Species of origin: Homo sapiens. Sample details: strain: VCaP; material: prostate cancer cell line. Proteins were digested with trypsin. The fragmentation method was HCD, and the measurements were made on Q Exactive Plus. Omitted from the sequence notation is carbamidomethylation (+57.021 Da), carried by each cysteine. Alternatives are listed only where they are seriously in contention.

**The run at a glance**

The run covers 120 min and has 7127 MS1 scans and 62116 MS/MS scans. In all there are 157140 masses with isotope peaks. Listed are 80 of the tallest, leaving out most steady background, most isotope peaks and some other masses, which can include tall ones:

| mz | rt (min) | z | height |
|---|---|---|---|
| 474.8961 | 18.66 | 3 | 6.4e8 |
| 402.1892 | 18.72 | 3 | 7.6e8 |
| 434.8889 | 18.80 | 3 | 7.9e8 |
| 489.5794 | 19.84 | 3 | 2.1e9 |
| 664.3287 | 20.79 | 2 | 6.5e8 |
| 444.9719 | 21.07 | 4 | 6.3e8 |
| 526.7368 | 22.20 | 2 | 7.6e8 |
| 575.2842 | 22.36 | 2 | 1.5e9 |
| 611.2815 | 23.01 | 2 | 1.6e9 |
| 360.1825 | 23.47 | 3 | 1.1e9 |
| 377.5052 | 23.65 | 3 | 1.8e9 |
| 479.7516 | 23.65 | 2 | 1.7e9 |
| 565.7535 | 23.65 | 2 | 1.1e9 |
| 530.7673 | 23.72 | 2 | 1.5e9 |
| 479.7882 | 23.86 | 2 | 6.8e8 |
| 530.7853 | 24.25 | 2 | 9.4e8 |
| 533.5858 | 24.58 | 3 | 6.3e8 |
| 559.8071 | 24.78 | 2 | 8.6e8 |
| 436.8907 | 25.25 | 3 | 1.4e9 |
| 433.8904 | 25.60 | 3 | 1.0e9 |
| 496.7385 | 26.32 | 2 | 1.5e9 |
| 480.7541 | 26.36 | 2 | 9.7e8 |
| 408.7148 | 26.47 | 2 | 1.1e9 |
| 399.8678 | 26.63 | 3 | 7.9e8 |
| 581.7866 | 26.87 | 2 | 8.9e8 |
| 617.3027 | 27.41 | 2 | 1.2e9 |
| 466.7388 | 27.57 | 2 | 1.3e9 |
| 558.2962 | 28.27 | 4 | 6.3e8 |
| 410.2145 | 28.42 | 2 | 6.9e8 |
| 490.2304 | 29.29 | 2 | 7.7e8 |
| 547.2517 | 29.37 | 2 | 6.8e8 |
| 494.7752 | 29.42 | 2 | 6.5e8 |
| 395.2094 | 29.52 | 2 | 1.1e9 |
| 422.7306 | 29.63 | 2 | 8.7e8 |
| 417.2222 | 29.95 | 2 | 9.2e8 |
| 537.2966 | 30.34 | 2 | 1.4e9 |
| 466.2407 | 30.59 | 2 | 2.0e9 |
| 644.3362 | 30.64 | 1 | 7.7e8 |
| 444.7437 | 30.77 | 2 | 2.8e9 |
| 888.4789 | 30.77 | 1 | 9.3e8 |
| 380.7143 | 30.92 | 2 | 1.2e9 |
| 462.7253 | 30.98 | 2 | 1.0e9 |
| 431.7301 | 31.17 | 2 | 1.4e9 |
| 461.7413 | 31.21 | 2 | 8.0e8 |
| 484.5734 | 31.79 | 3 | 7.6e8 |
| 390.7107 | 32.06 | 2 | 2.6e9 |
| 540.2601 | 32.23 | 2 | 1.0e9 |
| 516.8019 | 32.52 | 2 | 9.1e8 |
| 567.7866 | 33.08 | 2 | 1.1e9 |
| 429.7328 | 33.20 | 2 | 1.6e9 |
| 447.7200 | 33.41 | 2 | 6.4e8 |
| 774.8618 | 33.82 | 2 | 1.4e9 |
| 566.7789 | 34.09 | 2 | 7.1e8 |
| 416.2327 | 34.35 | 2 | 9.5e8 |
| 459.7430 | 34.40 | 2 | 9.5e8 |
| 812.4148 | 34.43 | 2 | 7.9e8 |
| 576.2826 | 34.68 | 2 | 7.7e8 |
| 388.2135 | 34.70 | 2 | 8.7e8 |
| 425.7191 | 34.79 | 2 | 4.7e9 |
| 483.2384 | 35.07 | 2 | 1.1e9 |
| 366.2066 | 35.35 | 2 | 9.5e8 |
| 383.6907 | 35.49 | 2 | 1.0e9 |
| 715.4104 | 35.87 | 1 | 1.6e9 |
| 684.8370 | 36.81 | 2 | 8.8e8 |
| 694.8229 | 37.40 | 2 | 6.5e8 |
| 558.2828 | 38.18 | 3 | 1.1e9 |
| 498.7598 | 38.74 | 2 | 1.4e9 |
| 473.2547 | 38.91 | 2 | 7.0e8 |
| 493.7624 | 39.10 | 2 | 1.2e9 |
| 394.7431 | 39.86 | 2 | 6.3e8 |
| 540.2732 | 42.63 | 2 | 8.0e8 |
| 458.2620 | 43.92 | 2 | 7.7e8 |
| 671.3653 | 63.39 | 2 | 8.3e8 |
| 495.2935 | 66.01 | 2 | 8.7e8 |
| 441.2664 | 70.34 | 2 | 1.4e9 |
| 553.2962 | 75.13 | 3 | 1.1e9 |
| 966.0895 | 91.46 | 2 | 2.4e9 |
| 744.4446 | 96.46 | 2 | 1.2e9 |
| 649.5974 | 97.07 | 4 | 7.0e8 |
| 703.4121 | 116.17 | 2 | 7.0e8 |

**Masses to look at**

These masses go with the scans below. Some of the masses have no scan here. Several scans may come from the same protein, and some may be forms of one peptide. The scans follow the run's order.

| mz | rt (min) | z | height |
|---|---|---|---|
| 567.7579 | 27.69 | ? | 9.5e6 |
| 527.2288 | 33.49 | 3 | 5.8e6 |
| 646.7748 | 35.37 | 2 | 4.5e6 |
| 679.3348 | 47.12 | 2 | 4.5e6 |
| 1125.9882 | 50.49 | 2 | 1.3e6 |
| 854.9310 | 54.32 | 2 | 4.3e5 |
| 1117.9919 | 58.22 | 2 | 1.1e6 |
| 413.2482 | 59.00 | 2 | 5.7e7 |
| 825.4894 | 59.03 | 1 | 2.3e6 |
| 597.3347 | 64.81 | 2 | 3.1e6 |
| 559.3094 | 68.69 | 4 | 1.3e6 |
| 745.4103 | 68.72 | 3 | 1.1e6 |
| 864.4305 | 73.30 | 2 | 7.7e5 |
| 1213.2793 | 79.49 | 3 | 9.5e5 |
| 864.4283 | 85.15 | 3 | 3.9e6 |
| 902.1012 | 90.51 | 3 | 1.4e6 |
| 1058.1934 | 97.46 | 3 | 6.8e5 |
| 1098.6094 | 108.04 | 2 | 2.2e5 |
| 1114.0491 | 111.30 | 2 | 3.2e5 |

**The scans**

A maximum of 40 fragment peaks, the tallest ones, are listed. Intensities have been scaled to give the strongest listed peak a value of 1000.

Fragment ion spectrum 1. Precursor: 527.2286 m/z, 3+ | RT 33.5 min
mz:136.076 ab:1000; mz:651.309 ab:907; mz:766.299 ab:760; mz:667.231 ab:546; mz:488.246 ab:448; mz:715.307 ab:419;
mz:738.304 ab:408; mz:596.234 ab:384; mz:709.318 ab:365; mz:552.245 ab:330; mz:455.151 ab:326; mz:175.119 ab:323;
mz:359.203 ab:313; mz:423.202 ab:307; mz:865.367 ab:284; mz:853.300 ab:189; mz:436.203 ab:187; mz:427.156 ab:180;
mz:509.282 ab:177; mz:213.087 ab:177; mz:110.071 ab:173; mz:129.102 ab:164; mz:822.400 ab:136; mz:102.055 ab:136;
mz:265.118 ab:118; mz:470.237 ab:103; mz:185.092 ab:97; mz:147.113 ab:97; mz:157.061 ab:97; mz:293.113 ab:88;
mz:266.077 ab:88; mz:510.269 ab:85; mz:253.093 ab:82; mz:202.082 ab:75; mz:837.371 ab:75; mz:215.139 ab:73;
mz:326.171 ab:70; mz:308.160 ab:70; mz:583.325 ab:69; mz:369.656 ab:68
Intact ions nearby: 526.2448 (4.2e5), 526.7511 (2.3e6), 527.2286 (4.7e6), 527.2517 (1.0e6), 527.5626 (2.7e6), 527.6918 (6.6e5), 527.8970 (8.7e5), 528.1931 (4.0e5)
Sequences that fit:
* SDDHPDVVYETM[Oxidation]R | confident
Peak identities: 102.055 -> imm E | 110.071 -> imm H | 136.076 -> imm Y | 175.119 -> y1 | 185.092 -> internal PD-28 | 213.087 -> internal PD | 253.093 -> internal DH | 265.118 -> internal YE-28 | 293.113 -> internal YE | 359.203 -> y3-64 | 423.202 -> y3 | 427.156 -> a4 | 455.151 -> b4 | 488.246 -> y4-64 | 552.245 -> y4 | 651.309 -> y5-64 | 667.231 -> b6 | 715.307 -> y5 | 738.304 -> y12-17(2+) | 766.299 -> b7 | 837.371 -> a8 | 865.367 -> b8
Probable co-eluting peptide: ETILCSSDK (2+), giving 147.113 -> y1 | 436.203 -> y4 | 596.234 -> y5 | 709.318 -> y6 | 822.400 -> y7

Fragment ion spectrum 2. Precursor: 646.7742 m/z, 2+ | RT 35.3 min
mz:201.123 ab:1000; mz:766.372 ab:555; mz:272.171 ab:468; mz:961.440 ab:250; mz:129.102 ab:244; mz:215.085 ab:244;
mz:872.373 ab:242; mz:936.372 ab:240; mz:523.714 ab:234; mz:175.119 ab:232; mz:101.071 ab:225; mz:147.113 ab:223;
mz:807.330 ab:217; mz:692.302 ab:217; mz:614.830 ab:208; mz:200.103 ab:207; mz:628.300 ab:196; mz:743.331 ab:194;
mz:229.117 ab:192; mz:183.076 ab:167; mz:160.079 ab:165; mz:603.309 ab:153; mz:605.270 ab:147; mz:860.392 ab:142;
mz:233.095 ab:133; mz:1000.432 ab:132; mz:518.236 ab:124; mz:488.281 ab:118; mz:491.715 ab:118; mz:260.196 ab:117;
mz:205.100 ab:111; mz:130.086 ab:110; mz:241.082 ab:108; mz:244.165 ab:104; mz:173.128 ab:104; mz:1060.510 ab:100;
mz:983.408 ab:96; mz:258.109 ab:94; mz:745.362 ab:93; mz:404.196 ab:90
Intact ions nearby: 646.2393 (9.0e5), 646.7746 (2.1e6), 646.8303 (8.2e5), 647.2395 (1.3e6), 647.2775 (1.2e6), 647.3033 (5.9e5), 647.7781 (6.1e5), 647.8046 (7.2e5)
Sequences that fit:
* DIQEDSGM[Oxidation]EPR | confident
Peak identities: 101.071 -> imm Q | 175.119 -> y1 | 201.123 -> a2 | 229.117 -> b2 | 272.171 -> y2 | 523.714 -> y9-18(2+) | 605.270 -> y5 | 628.300 -> y6-64 | 692.302 -> y6 | 743.331 -> y7-64 | 807.330 -> y7 | 872.373 -> y8-64 | 936.372 -> y8 | 1000.432 -> y9-64
Probable co-eluting peptide: MTVTDQVNCPK (2+), giving 147.113 -> y1 | 233.095 -> b2 | 244.165 -> y2 | 404.196 -> y3 | 518.236 -> y4 | 745.362 -> y6 | 860.392 -> y7 | 961.440 -> y8 | 1060.510 -> y9

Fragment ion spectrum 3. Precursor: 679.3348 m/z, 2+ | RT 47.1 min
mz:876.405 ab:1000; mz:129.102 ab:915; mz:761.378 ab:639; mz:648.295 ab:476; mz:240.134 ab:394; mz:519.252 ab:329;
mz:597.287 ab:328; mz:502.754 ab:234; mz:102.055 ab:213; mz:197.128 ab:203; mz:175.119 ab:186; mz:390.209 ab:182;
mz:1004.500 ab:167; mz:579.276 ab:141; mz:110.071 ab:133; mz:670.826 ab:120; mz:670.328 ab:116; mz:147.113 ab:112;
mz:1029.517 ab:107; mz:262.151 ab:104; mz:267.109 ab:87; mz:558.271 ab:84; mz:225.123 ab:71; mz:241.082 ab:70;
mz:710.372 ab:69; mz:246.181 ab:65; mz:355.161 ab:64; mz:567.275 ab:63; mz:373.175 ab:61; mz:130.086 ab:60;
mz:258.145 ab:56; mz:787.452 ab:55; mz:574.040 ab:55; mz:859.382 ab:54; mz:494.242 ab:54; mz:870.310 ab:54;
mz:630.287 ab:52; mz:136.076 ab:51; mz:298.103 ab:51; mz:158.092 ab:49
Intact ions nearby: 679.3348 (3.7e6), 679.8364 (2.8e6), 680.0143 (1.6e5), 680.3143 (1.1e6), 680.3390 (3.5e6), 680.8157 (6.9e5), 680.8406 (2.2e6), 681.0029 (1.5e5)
Sequences that fit:
* [Gln->pyro-Glu]-QIEKDLEEQSR | confident
Peak identities: 102.055 -> imm E | 158.092 -> y1-17 | 175.119 -> y1 | 197.128 -> a2 | 225.123 -> b2 | 240.134 -> internal EK-18 | 258.145 -> internal EK | 262.151 -> y2 | 390.209 -> y3 | 494.242 -> y8-17(2+) | 502.754 -> y8(2+) | 519.252 -> y4 | 558.271 -> y9-18(2+) | 567.275 -> y9(2+) | 579.276 -> b5-18 | 597.287 -> b5 | 630.287 -> y5-18 | 648.295 -> y5 | 670.328 -> p-18(2+) | 670.826 -> p-17(2+) | 710.372 -> b6 | 761.378 -> y6 | 859.382 -> y7-17 | 876.405 -> y7 | 1004.500 -> y8

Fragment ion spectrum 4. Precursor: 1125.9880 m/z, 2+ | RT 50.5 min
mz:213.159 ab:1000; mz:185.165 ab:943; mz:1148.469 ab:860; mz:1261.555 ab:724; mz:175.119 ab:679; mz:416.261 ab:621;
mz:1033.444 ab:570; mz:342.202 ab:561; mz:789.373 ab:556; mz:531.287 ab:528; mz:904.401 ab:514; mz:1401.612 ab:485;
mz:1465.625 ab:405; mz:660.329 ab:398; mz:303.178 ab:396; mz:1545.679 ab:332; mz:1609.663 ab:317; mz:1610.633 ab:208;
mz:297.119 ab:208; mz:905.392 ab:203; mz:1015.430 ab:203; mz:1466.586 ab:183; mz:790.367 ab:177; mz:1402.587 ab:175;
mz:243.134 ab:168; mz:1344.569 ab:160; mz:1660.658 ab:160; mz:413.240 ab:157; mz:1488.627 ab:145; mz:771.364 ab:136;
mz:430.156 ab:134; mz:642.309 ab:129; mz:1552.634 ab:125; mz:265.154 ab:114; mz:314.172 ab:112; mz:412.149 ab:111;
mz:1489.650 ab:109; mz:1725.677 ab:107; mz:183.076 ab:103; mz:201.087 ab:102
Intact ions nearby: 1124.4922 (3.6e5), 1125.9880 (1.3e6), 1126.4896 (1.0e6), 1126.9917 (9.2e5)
Sequences that fit:
* VLEANDGSGM[Oxidation]LDEDEEDLQR | confident
Peak identities: 175.119 -> y1 | 183.076 -> internal EA-18 | 185.165 -> a2 | 201.087 -> internal EA | 213.159 -> b2 | 243.134 -> internal LE | 303.178 -> y2 | 314.172 -> internal LEA | 342.202 -> b3 | 413.240 -> b4 | 416.261 -> y3 | 430.156 -> internal EAND | 531.287 -> y4 | 642.309 -> b6 | 660.329 -> y5 | 771.364 -> y6-18 | 789.373 -> y6 | 904.401 -> y7 | 1015.430 -> y8-18 | 1033.444 -> y8 | 1148.469 -> y9 | 1261.555 -> y10 | 1401.612 -> y12-64 | 1552.634 -> y13 | 1609.663 -> y14

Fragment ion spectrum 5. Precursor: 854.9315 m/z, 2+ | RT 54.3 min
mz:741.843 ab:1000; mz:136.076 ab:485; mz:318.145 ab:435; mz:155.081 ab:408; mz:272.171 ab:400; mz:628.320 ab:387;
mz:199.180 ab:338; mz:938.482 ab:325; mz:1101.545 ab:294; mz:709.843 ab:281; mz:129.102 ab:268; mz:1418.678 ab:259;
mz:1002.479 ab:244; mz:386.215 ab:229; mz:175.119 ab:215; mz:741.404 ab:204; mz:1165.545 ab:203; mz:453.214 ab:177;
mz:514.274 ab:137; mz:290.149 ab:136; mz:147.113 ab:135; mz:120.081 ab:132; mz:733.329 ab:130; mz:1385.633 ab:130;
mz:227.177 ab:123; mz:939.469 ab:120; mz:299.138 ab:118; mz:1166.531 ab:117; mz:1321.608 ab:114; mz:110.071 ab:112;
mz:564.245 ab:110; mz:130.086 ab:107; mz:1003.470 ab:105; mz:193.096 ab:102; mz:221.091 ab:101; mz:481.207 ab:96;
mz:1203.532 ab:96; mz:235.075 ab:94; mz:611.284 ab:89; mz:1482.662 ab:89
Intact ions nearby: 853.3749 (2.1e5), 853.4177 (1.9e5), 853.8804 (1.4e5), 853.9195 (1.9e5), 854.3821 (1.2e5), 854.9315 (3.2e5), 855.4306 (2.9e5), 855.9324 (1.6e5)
Sequences that fit:
* LLPGYYM[Oxidation]NLNQNPR | confident
Peak identities: 136.076 -> imm Y | 155.081 -> internal PG | 175.119 -> y1 | 193.096 -> internal GY-28 | 199.180 -> a2 | 221.091 -> internal GY | 227.177 -> b2 | 272.171 -> y2 | 318.145 -> internal PGY | 386.215 -> y3 | 481.207 -> internal PGYY | 514.274 -> y4 | 611.284 -> y5-17 | 628.320 -> y5 | 709.843 -> y12-64(2+) | 733.329 -> y12-17(2+) | 741.404 -> y6 | 741.843 -> y12(2+) | 938.482 -> y8-64 | 1002.479 -> y8 | 1101.545 -> y9-64 | 1165.545 -> y9 | 1385.633 -> y11 | 1418.678 -> y12-64 | 1482.662 -> y12

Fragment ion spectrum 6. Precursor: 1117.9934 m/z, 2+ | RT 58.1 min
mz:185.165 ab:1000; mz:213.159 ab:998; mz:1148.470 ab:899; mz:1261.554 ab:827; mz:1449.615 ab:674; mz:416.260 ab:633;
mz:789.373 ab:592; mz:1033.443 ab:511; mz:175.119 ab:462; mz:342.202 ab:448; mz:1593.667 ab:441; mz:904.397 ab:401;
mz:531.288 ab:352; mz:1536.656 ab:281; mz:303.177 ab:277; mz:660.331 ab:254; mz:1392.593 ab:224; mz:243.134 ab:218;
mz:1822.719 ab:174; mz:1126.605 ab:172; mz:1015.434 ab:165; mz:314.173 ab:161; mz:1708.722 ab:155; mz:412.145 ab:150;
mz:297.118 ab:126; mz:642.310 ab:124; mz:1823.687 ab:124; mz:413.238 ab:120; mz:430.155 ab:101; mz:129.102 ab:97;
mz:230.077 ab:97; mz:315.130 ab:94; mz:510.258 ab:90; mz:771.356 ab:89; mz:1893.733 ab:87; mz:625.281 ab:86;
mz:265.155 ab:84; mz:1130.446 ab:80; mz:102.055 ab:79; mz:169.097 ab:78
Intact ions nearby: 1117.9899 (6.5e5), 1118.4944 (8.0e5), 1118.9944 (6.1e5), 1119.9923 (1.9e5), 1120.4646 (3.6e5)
Compared with scan 4, the neutral mass is about 15.99 Da lighter. Recurring here: that scan's y3, y4, y5, y6, y7, y8, y9 and y10. Shifted by that mass: scan 4's y13 to 1536.656, y14 to 1593.667.
Sequences that fit:
* VLEANDGSGMLDEDEEDLQR | confident
Peak identities: 102.055 -> imm E | 175.119 -> y1 | 185.165 -> a2 | 213.159 -> b2 | 230.077 -> internal ND | 243.134 -> internal LE | 297.118 -> internal EAN-18 | 303.177 -> y2 | 314.173 -> internal LEA | 315.130 -> internal EAN | 342.202 -> b3 | 413.238 -> b4 | 416.260 -> y3 | 430.155 -> internal EAND | 510.258 -> b5-17 | 531.288 -> y4 | 625.281 -> b6-17 | 642.310 -> b6 | 660.331 -> y5 | 771.356 -> y6-18 | 789.373 -> y6 | 904.397 -> y7 | 1015.434 -> y8-18 | 1033.443 -> y8 | 1148.470 -> y9 | 1261.554 -> y10 | 1392.593 -> y11 | 1449.615 -> y12 | 1536.656 -> y13 | 1593.667 -> y14

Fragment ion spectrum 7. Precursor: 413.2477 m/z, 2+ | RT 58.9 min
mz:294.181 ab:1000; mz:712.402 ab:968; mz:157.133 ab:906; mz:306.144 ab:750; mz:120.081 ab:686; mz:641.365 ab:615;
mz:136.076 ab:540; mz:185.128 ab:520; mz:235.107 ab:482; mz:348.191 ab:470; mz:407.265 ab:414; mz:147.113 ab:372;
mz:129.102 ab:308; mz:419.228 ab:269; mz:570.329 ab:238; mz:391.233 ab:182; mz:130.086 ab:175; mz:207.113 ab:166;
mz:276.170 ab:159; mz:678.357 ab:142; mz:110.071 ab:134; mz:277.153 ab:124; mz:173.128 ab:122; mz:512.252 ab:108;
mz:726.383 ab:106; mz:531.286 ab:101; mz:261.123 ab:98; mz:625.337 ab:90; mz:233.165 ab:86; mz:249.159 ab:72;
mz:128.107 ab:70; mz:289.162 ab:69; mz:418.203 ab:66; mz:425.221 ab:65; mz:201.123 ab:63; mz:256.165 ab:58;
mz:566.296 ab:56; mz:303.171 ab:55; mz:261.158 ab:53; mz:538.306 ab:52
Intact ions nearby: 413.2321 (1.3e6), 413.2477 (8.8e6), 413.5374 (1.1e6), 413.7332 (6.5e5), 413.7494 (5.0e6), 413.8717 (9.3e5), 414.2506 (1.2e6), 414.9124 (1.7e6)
Sequences that fit:
* IAAYLFK | confident
Peak identities: 120.081 -> imm F | 129.102 -> y1-18 | 130.086 -> y1-17 | 136.076 -> imm Y | 147.113 -> y1 | 157.133 -> a2 | 185.128 -> b2 | 207.113 -> internal AY-28 | 233.165 -> internal LF-28 | 235.107 -> internal AY | 256.165 -> b3 | 261.158 -> internal LF | 276.170 -> y2-18 | 277.153 -> y2-17 | 294.181 -> y2 | 306.144 -> internal AAY | 348.191 -> y6-17(2+) | 391.233 -> a4 | 407.265 -> y3 | 419.228 -> b4 | 570.329 -> y4 | 641.365 -> y5 | 712.402 -> y6

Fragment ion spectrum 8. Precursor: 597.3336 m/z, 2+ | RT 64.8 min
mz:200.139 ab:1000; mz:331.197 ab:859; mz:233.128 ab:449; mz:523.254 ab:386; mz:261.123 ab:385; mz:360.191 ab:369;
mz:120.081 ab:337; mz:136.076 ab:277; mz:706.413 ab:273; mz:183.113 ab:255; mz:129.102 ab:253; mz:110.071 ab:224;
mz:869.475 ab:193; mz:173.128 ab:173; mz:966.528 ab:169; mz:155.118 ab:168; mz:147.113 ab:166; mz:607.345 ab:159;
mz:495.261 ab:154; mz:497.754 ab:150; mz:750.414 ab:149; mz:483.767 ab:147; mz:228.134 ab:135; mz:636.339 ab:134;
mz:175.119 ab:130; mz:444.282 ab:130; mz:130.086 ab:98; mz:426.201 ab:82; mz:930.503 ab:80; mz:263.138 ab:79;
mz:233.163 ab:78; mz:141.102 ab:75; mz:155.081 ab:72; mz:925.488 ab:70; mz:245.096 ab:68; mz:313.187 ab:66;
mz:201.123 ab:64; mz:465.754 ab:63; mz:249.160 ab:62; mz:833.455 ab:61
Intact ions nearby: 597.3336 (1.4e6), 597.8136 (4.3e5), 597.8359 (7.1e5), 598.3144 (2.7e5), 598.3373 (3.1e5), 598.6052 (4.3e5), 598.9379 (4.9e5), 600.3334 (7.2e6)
Sequences that fit:
* NLPYVYIPSK | confident
Peak identities: 129.102 -> y1-18 | 130.086 -> y1-17 | 136.076 -> imm Y | 147.113 -> y1 | 200.139 -> a2 | 228.134 -> b2 | 233.128 -> internal PY-28 | 261.123 -> internal PY | 263.138 -> internal YV | 313.187 -> y3-18 | 331.197 -> y3 | 360.191 -> internal PYV | 426.201 -> internal YVY | 444.282 -> y4 | 483.767 -> y8(2+) | 523.254 -> internal PYVY | 607.345 -> y5 | 636.339 -> internal PYVYI | 706.413 -> y6 | 869.475 -> y7 | 966.528 -> y8

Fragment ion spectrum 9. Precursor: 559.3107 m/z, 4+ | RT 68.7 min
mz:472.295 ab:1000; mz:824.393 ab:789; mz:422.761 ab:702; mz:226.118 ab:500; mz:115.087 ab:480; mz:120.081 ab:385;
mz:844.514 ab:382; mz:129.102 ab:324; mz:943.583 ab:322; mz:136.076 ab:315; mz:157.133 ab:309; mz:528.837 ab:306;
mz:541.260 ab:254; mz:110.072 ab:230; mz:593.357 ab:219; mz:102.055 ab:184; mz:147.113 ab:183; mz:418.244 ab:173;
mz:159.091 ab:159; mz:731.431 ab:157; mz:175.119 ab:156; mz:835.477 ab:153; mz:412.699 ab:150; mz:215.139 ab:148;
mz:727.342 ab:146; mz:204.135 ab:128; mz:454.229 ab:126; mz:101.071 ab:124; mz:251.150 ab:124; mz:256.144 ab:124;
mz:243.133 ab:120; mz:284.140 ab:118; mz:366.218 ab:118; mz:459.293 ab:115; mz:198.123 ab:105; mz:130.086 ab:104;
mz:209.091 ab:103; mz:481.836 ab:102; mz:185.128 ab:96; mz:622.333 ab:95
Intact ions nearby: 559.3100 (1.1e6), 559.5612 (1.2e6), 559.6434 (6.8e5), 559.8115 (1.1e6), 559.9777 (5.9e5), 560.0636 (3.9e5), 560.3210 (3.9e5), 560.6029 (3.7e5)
Sequences that fit:
* HLRPGGILVLEPQPWSSYGK | confident
Peak identities: 101.071 -> imm Q | 102.055 -> imm E | 110.072 -> imm H | 129.102 -> y1-18 | 130.086 -> y1-17 | 136.076 -> imm Y | 147.113 -> y1 | 159.091 -> imm W | 198.123 -> internal PQ-28 | 204.135 -> y2 | 215.139 -> internal LE-28 | 226.118 -> internal PQ | 243.133 -> internal LE | 251.150 -> b2 | 256.144 -> internal PW-28 | 284.140 -> internal PW | 366.218 -> b7(2+) | 412.699 -> y7(2+) | 422.761 -> b8(2+) | 454.229 -> y4 | 472.295 -> b9(2+) | 528.837 -> b10(2+) | 541.260 -> y5 | 593.357 -> b11(2+) | 727.342 -> y6 | 731.431 -> b7 | 824.393 -> y7 | 844.514 -> b8 | 943.583 -> b9

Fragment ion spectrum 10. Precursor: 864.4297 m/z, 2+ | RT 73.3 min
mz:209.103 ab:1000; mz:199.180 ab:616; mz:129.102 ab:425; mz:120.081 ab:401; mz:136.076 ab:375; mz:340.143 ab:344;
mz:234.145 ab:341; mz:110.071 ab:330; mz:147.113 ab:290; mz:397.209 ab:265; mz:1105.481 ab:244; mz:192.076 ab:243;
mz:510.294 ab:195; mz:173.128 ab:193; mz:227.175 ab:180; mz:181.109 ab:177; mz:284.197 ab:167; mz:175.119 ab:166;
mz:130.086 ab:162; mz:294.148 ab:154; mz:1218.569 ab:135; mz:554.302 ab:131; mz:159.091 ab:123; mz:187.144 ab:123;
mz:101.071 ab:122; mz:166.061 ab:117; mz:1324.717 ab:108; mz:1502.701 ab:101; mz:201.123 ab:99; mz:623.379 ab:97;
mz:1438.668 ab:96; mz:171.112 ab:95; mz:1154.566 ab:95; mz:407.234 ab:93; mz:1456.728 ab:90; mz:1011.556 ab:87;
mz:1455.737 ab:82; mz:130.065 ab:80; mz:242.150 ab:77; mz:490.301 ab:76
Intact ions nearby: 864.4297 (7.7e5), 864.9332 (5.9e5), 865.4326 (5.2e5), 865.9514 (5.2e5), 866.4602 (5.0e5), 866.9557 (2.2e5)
Sequences that fit:
* AHMGM[Oxidation]FTELAILYSK | confident
Peak identities: 110.071 -> imm H | 120.081 -> imm F | 129.102 -> y1-18 | 130.086 -> y1-17 | 136.076 -> imm Y | 147.113 -> y1 | 181.109 -> a2 | 199.180 -> internal IL-28 | 209.103 -> b2 | 227.175 -> internal IL | 234.145 -> y2 | 340.143 -> b3 | 397.209 -> y3 | 510.294 -> y4 | 623.379 -> y5 | 1105.481 -> b10 | 1154.566 -> b11-64 | 1218.569 -> b11 | 1324.717 -> y12-64

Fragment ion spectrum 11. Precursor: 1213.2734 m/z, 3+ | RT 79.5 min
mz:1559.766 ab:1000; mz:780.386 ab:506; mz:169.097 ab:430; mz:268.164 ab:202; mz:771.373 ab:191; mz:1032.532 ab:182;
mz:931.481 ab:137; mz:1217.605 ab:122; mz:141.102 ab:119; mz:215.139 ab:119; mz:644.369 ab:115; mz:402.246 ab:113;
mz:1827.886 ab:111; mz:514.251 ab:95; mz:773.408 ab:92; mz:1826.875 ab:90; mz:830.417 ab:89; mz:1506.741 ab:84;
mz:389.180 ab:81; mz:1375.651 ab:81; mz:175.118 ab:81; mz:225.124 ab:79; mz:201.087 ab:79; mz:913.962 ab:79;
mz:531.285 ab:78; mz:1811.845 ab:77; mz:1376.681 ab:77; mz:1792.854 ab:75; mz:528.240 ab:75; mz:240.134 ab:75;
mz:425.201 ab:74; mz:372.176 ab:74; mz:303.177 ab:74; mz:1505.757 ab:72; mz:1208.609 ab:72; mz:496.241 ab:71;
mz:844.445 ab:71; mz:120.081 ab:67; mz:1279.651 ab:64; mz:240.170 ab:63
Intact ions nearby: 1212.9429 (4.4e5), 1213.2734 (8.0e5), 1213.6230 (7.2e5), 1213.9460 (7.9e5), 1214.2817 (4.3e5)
Sequences that fit:
* EIEAAGEALQSVHAVFSAPAVPSGTGQTSAELEVQR selected as M+1 | leaning
* EIEAAGEALQ[Deamidated]SVHAVFSAPAVPSGTGQTSAELEVQR | doubtful
A deamidated peptide is hard to tell from a heavier isotope of the unmodified one.
Peak identities under the best match: 120.081 -> imm F | 141.102 -> internal AP-28 | 169.097 -> internal AP | 175.118 -> y1 | 201.087 -> internal EA | 215.139 -> a2 | 225.124 -> b2-18 | 240.134 -> internal APA | 268.164 -> internal PAV | 303.177 -> y2 | 372.176 -> b3 | 402.246 -> y3 | 425.201 -> b4-18 | 496.241 -> b5-18 | 514.251 -> b5 | 528.240 -> internal PSGTGQ | 531.285 -> y4 | 644.369 -> y5 | 771.373 -> y15-18(2+) | 773.408 -> y6 | 780.386 -> y15(2+) | 844.445 -> y7 | 913.962 -> y18(2+) | 931.481 -> y8 | 1032.532 -> y9 | 1217.605 -> y11 | 1505.757 -> b15 | 1559.766 -> y15 | 1792.854 -> b18-18

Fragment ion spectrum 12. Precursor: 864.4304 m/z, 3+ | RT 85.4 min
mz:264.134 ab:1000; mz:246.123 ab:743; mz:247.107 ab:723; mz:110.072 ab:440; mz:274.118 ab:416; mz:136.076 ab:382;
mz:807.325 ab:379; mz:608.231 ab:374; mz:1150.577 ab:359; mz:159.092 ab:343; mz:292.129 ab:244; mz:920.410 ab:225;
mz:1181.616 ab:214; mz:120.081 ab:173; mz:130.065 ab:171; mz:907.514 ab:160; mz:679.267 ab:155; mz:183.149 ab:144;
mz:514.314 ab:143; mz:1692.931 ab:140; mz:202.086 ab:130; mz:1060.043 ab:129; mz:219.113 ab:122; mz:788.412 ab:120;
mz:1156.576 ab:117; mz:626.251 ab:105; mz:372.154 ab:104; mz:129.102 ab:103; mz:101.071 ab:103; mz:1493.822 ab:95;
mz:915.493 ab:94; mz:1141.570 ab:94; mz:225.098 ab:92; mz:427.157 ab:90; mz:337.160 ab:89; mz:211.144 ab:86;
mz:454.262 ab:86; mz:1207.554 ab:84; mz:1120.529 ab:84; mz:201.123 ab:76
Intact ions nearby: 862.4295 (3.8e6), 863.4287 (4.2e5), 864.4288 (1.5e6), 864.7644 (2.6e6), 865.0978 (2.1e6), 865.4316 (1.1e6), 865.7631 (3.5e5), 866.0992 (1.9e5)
Sequences that fit:
* QYPLFRPPAQWSSLLGAAHSSDY | fairly confident
Peak identities: 101.071 -> a1 | 110.072 -> imm H | 120.081 -> imm F | 136.076 -> imm Y | 159.092 -> imm W | 183.149 -> internal PL-28 | 201.123 -> internal SL | 211.144 -> internal PL | 225.098 -> internal HS | 264.134 -> a2 | 274.118 -> b2-18 | 292.129 -> b2 | 337.160 -> internal GAAH | 372.154 -> b3-17 | 427.157 -> internal HSSD | 514.314 -> internal PLFR | 608.231 -> y5 | 679.267 -> y6 | 788.412 -> b6-17 | 807.325 -> y8 | 920.410 -> y9 | 1120.529 -> y11 | 1141.570 -> y21-18(2+) | 1150.577 -> y21(2+) | 1181.616 -> b10-17 | 1207.554 -> y12

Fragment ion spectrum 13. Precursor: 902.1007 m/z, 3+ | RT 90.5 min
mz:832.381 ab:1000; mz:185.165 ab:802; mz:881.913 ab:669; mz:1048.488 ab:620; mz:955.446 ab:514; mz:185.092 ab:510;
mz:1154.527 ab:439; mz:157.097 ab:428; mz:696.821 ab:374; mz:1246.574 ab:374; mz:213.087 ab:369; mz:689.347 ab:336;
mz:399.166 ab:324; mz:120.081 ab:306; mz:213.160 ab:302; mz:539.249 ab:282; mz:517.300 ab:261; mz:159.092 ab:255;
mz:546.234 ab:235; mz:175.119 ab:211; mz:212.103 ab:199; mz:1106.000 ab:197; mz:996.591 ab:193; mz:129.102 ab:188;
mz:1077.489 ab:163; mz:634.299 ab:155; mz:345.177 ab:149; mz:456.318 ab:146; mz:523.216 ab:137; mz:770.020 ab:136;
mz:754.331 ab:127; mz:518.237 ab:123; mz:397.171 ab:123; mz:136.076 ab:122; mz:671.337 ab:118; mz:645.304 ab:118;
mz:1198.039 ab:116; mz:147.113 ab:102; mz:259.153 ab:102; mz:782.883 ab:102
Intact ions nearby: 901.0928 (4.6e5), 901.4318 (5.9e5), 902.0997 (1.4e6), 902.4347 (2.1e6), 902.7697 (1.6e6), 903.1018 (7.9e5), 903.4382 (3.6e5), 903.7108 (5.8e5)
Sequences that fit:
* IVPSPDWFVGVDSLDLCDGDRWR | confident
Peak identities: 120.081 -> imm F | 129.102 -> internal VG-28 | 157.097 -> internal VG | 159.092 -> imm W | 175.119 -> y1 | 185.092 -> internal PS | 185.165 -> a2 | 213.087 -> internal PD | 213.160 -> b2 | 259.153 -> y3(2+) | 345.177 -> y5(2+) | 397.171 -> internal PSPD | 399.166 -> internal PDW | 517.300 -> y3 | 539.249 -> y8(2+) | 546.234 -> internal PDWF | 645.304 -> internal PDWFV | 671.337 -> y5-18 | 689.347 -> y5 | 696.821 -> y11(2+) | 754.331 -> y12(2+) | 832.381 -> y14(2+) | 881.913 -> y15(2+) | 955.446 -> y16(2+) | 1048.488 -> y17(2+) | 1077.489 -> y8 | 1106.000 -> y18(2+) | 1154.527 -> y19(2+) | 1198.039 -> y20(2+) | 1246.574 -> y21(2+)

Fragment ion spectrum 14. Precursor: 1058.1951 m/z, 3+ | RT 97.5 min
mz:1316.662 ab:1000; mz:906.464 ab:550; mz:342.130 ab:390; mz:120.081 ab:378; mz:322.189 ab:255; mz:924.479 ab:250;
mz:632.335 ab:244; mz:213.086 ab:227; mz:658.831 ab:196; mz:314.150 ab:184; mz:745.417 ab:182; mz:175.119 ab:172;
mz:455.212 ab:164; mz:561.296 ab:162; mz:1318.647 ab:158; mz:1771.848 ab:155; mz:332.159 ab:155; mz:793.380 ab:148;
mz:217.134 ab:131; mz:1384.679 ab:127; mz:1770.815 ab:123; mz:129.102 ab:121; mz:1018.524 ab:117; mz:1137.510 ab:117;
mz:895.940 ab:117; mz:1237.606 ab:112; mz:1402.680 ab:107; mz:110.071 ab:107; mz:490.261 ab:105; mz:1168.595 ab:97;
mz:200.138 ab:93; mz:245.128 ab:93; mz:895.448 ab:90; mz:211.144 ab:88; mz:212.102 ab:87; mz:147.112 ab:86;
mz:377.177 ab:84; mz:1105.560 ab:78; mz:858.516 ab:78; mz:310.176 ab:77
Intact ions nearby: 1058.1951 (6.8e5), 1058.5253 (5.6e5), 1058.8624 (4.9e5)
Sequences that fit:
* AVLHTDSSLPFSFPDELPNSCLLAALSDR | fairly confident
Peak identities: 110.071 -> imm H | 120.081 -> imm F | 175.119 -> y1 | 211.144 -> internal LP | 212.102 -> internal PN | 213.086 -> internal PD | 217.134 -> internal PF-28 | 245.128 -> internal PF | 314.150 -> internal PFS-18 | 332.159 -> internal PFS | 342.130 -> internal PDE | 377.177 -> y3 | 455.212 -> internal PDEL | 490.261 -> y4 | 561.296 -> y5 | 632.335 -> y6 | 658.831 -> y12(2+) | 745.417 -> y7 | 793.380 -> b8-18 | 858.516 -> y8 | 906.464 -> b9-18 | 924.479 -> b9 | 1018.524 -> y9 | 1105.560 -> y10 | 1168.595 -> b11 | 1237.606 -> b12-18 | 1316.662 -> y12 | 1384.679 -> b13-18 | 1402.680 -> b13

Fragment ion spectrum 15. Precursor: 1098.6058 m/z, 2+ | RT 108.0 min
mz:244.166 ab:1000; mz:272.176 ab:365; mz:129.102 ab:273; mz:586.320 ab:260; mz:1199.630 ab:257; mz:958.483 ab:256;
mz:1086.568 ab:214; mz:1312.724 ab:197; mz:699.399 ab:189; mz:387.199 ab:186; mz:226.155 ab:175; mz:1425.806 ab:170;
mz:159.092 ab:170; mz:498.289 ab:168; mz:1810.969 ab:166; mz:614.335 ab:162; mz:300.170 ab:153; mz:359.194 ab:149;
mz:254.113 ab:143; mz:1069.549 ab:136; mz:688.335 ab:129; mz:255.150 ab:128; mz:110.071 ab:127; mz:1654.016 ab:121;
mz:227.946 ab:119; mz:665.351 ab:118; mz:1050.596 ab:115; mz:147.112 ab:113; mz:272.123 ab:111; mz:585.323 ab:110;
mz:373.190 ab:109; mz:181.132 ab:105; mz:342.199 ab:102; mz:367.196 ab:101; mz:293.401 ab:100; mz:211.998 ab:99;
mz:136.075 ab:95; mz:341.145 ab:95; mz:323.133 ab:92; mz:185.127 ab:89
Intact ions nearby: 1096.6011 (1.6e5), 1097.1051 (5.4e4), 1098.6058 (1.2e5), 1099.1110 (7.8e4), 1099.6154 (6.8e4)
Sequences that fit:
* WLSPSSILLLQQMLQVDPK | confident
Peak identities: 129.102 -> y1-18 | 147.112 -> y1 | 159.092 -> imm W | 226.155 -> y2-18 | 244.166 -> y2 | 254.113 -> internal SPS-18 | 272.123 -> internal SPS | 272.176 -> a2 | 300.170 -> b2 | 359.194 -> y3 | 373.190 -> internal QML | 387.199 -> b3 | 498.289 -> internal PSSIL | 586.320 -> y5 | 699.399 -> y6 | 1069.549 -> y9-17 | 1086.568 -> y9 | 1199.630 -> y10 | 1312.724 -> y11 | 1425.806 -> y12

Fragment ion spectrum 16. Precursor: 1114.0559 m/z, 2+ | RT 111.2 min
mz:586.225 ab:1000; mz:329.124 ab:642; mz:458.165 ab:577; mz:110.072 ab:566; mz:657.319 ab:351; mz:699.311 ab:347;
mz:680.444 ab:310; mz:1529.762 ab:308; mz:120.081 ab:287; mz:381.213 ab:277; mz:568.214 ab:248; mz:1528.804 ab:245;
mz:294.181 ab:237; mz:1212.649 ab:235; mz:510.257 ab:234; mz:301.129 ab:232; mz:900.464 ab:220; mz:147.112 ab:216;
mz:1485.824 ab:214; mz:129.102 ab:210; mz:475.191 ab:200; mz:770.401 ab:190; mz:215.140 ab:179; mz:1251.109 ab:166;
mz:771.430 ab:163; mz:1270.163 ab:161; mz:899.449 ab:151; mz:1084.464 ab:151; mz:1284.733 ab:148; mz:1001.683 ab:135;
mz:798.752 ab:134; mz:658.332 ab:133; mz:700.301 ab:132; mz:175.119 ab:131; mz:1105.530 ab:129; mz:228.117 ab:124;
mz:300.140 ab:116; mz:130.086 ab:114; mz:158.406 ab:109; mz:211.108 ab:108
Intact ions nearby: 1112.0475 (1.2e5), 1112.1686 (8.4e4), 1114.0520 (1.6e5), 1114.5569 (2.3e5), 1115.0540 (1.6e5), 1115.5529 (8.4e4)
Sequences that fit:
* [Formyl]-YHEQLSTQSLIELFESFK | fairly confident
Peak identities: 110.072 -> imm H | 120.081 -> imm F | 129.102 -> y1-18 | 130.086 -> y1-17 | 147.112 -> y1 | 294.181 -> y2 | 301.129 -> a2 | 329.124 -> b2 | 381.213 -> y3 | 458.165 -> b3 | 510.257 -> y4 | 568.214 -> b4-18 | 586.225 -> b4 | 657.319 -> y5 | 699.311 -> b5 | 770.401 -> y6 | 899.449 -> y7 | 1084.464 -> b9-18 | 1105.530 -> p-17(2+) | 1212.649 -> y10 | 1528.804 -> y13

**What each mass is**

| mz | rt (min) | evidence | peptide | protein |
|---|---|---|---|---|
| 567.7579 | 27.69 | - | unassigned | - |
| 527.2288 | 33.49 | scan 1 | SDDHPDVVYETM[Oxidation]R | APPL1 |
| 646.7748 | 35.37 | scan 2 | DIQEDSGM[Oxidation]EPR | ZMPSTE24 |
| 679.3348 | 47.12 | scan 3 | [Gln->pyro-Glu]-QIEKDLEEQSR | APPL1 |
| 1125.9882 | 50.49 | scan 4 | VLEANDGSGM[Oxidation]LDEDEEDLQR | ATXN3 |
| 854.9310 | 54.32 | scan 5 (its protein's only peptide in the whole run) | LLPGYYM[Oxidation]NLNQNPR | PIP5K1A (or a close relative) (rests on one peptide) |
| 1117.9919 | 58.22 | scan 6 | VLEANDGSGMLDEDEEDLQR | ATXN3 |
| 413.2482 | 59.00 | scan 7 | IAAYLFK | CLTC |
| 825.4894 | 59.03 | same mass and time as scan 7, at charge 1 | IAAYLFK | CLTC |
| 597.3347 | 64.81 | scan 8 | NLPYVYIPSK | NHP2 |
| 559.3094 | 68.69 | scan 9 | HLRPGGILVLEPQPWSSYGK | MEPCE |
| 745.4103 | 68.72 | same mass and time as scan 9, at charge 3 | HLRPGGILVLEPQPWSSYGK | MEPCE |
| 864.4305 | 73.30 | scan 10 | AHMGM[Oxidation]FTELAILYSK | CLTC (or a close relative) |
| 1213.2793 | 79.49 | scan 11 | EIEAAGEALQSVHAVFSAPAVPSGTGQTSAELEVQR selected as M+1 (uncertain) | SPON2 |
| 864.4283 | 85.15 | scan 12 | QYPLFRPPAQWSSLLGAAHSSDY | SPON2 |
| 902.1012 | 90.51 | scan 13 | IVPSPDWFVGVDSLDLCDGDRWR | SPON2 |
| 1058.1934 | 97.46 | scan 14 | AVLHTDSSLPFSFPDELPNSCLLAALSDR | MTMR14 |
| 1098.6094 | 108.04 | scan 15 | WLSPSSILLLQQMLQVDPK | MELK |
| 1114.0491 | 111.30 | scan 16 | [Formyl]-YHEQLSTQSLIELFESFK | CLTC |

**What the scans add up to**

- Scans 1 and 3: 2 peptides of DCC-interacting protein 13-alpha (APPL1, Q9UKG1). These scans cover residues 514-526 and 658-668 of its 709 residues.
- Scans 7, 10 and 16: 3 peptides of Clathrin heavy chain 1 (CLTC, Q00610). These scans cover residues 689-706, 1312-1326 and 1510-1516 of its 1675 residues. 1 of the peptides could also come from a close relative.
- Scans 11, 12 and 13: 3 peptides of Spondin-2 (SPON2, Q9BUD6). These scans cover residues 59-81, 109-144 and 155-177 of its 331 residues.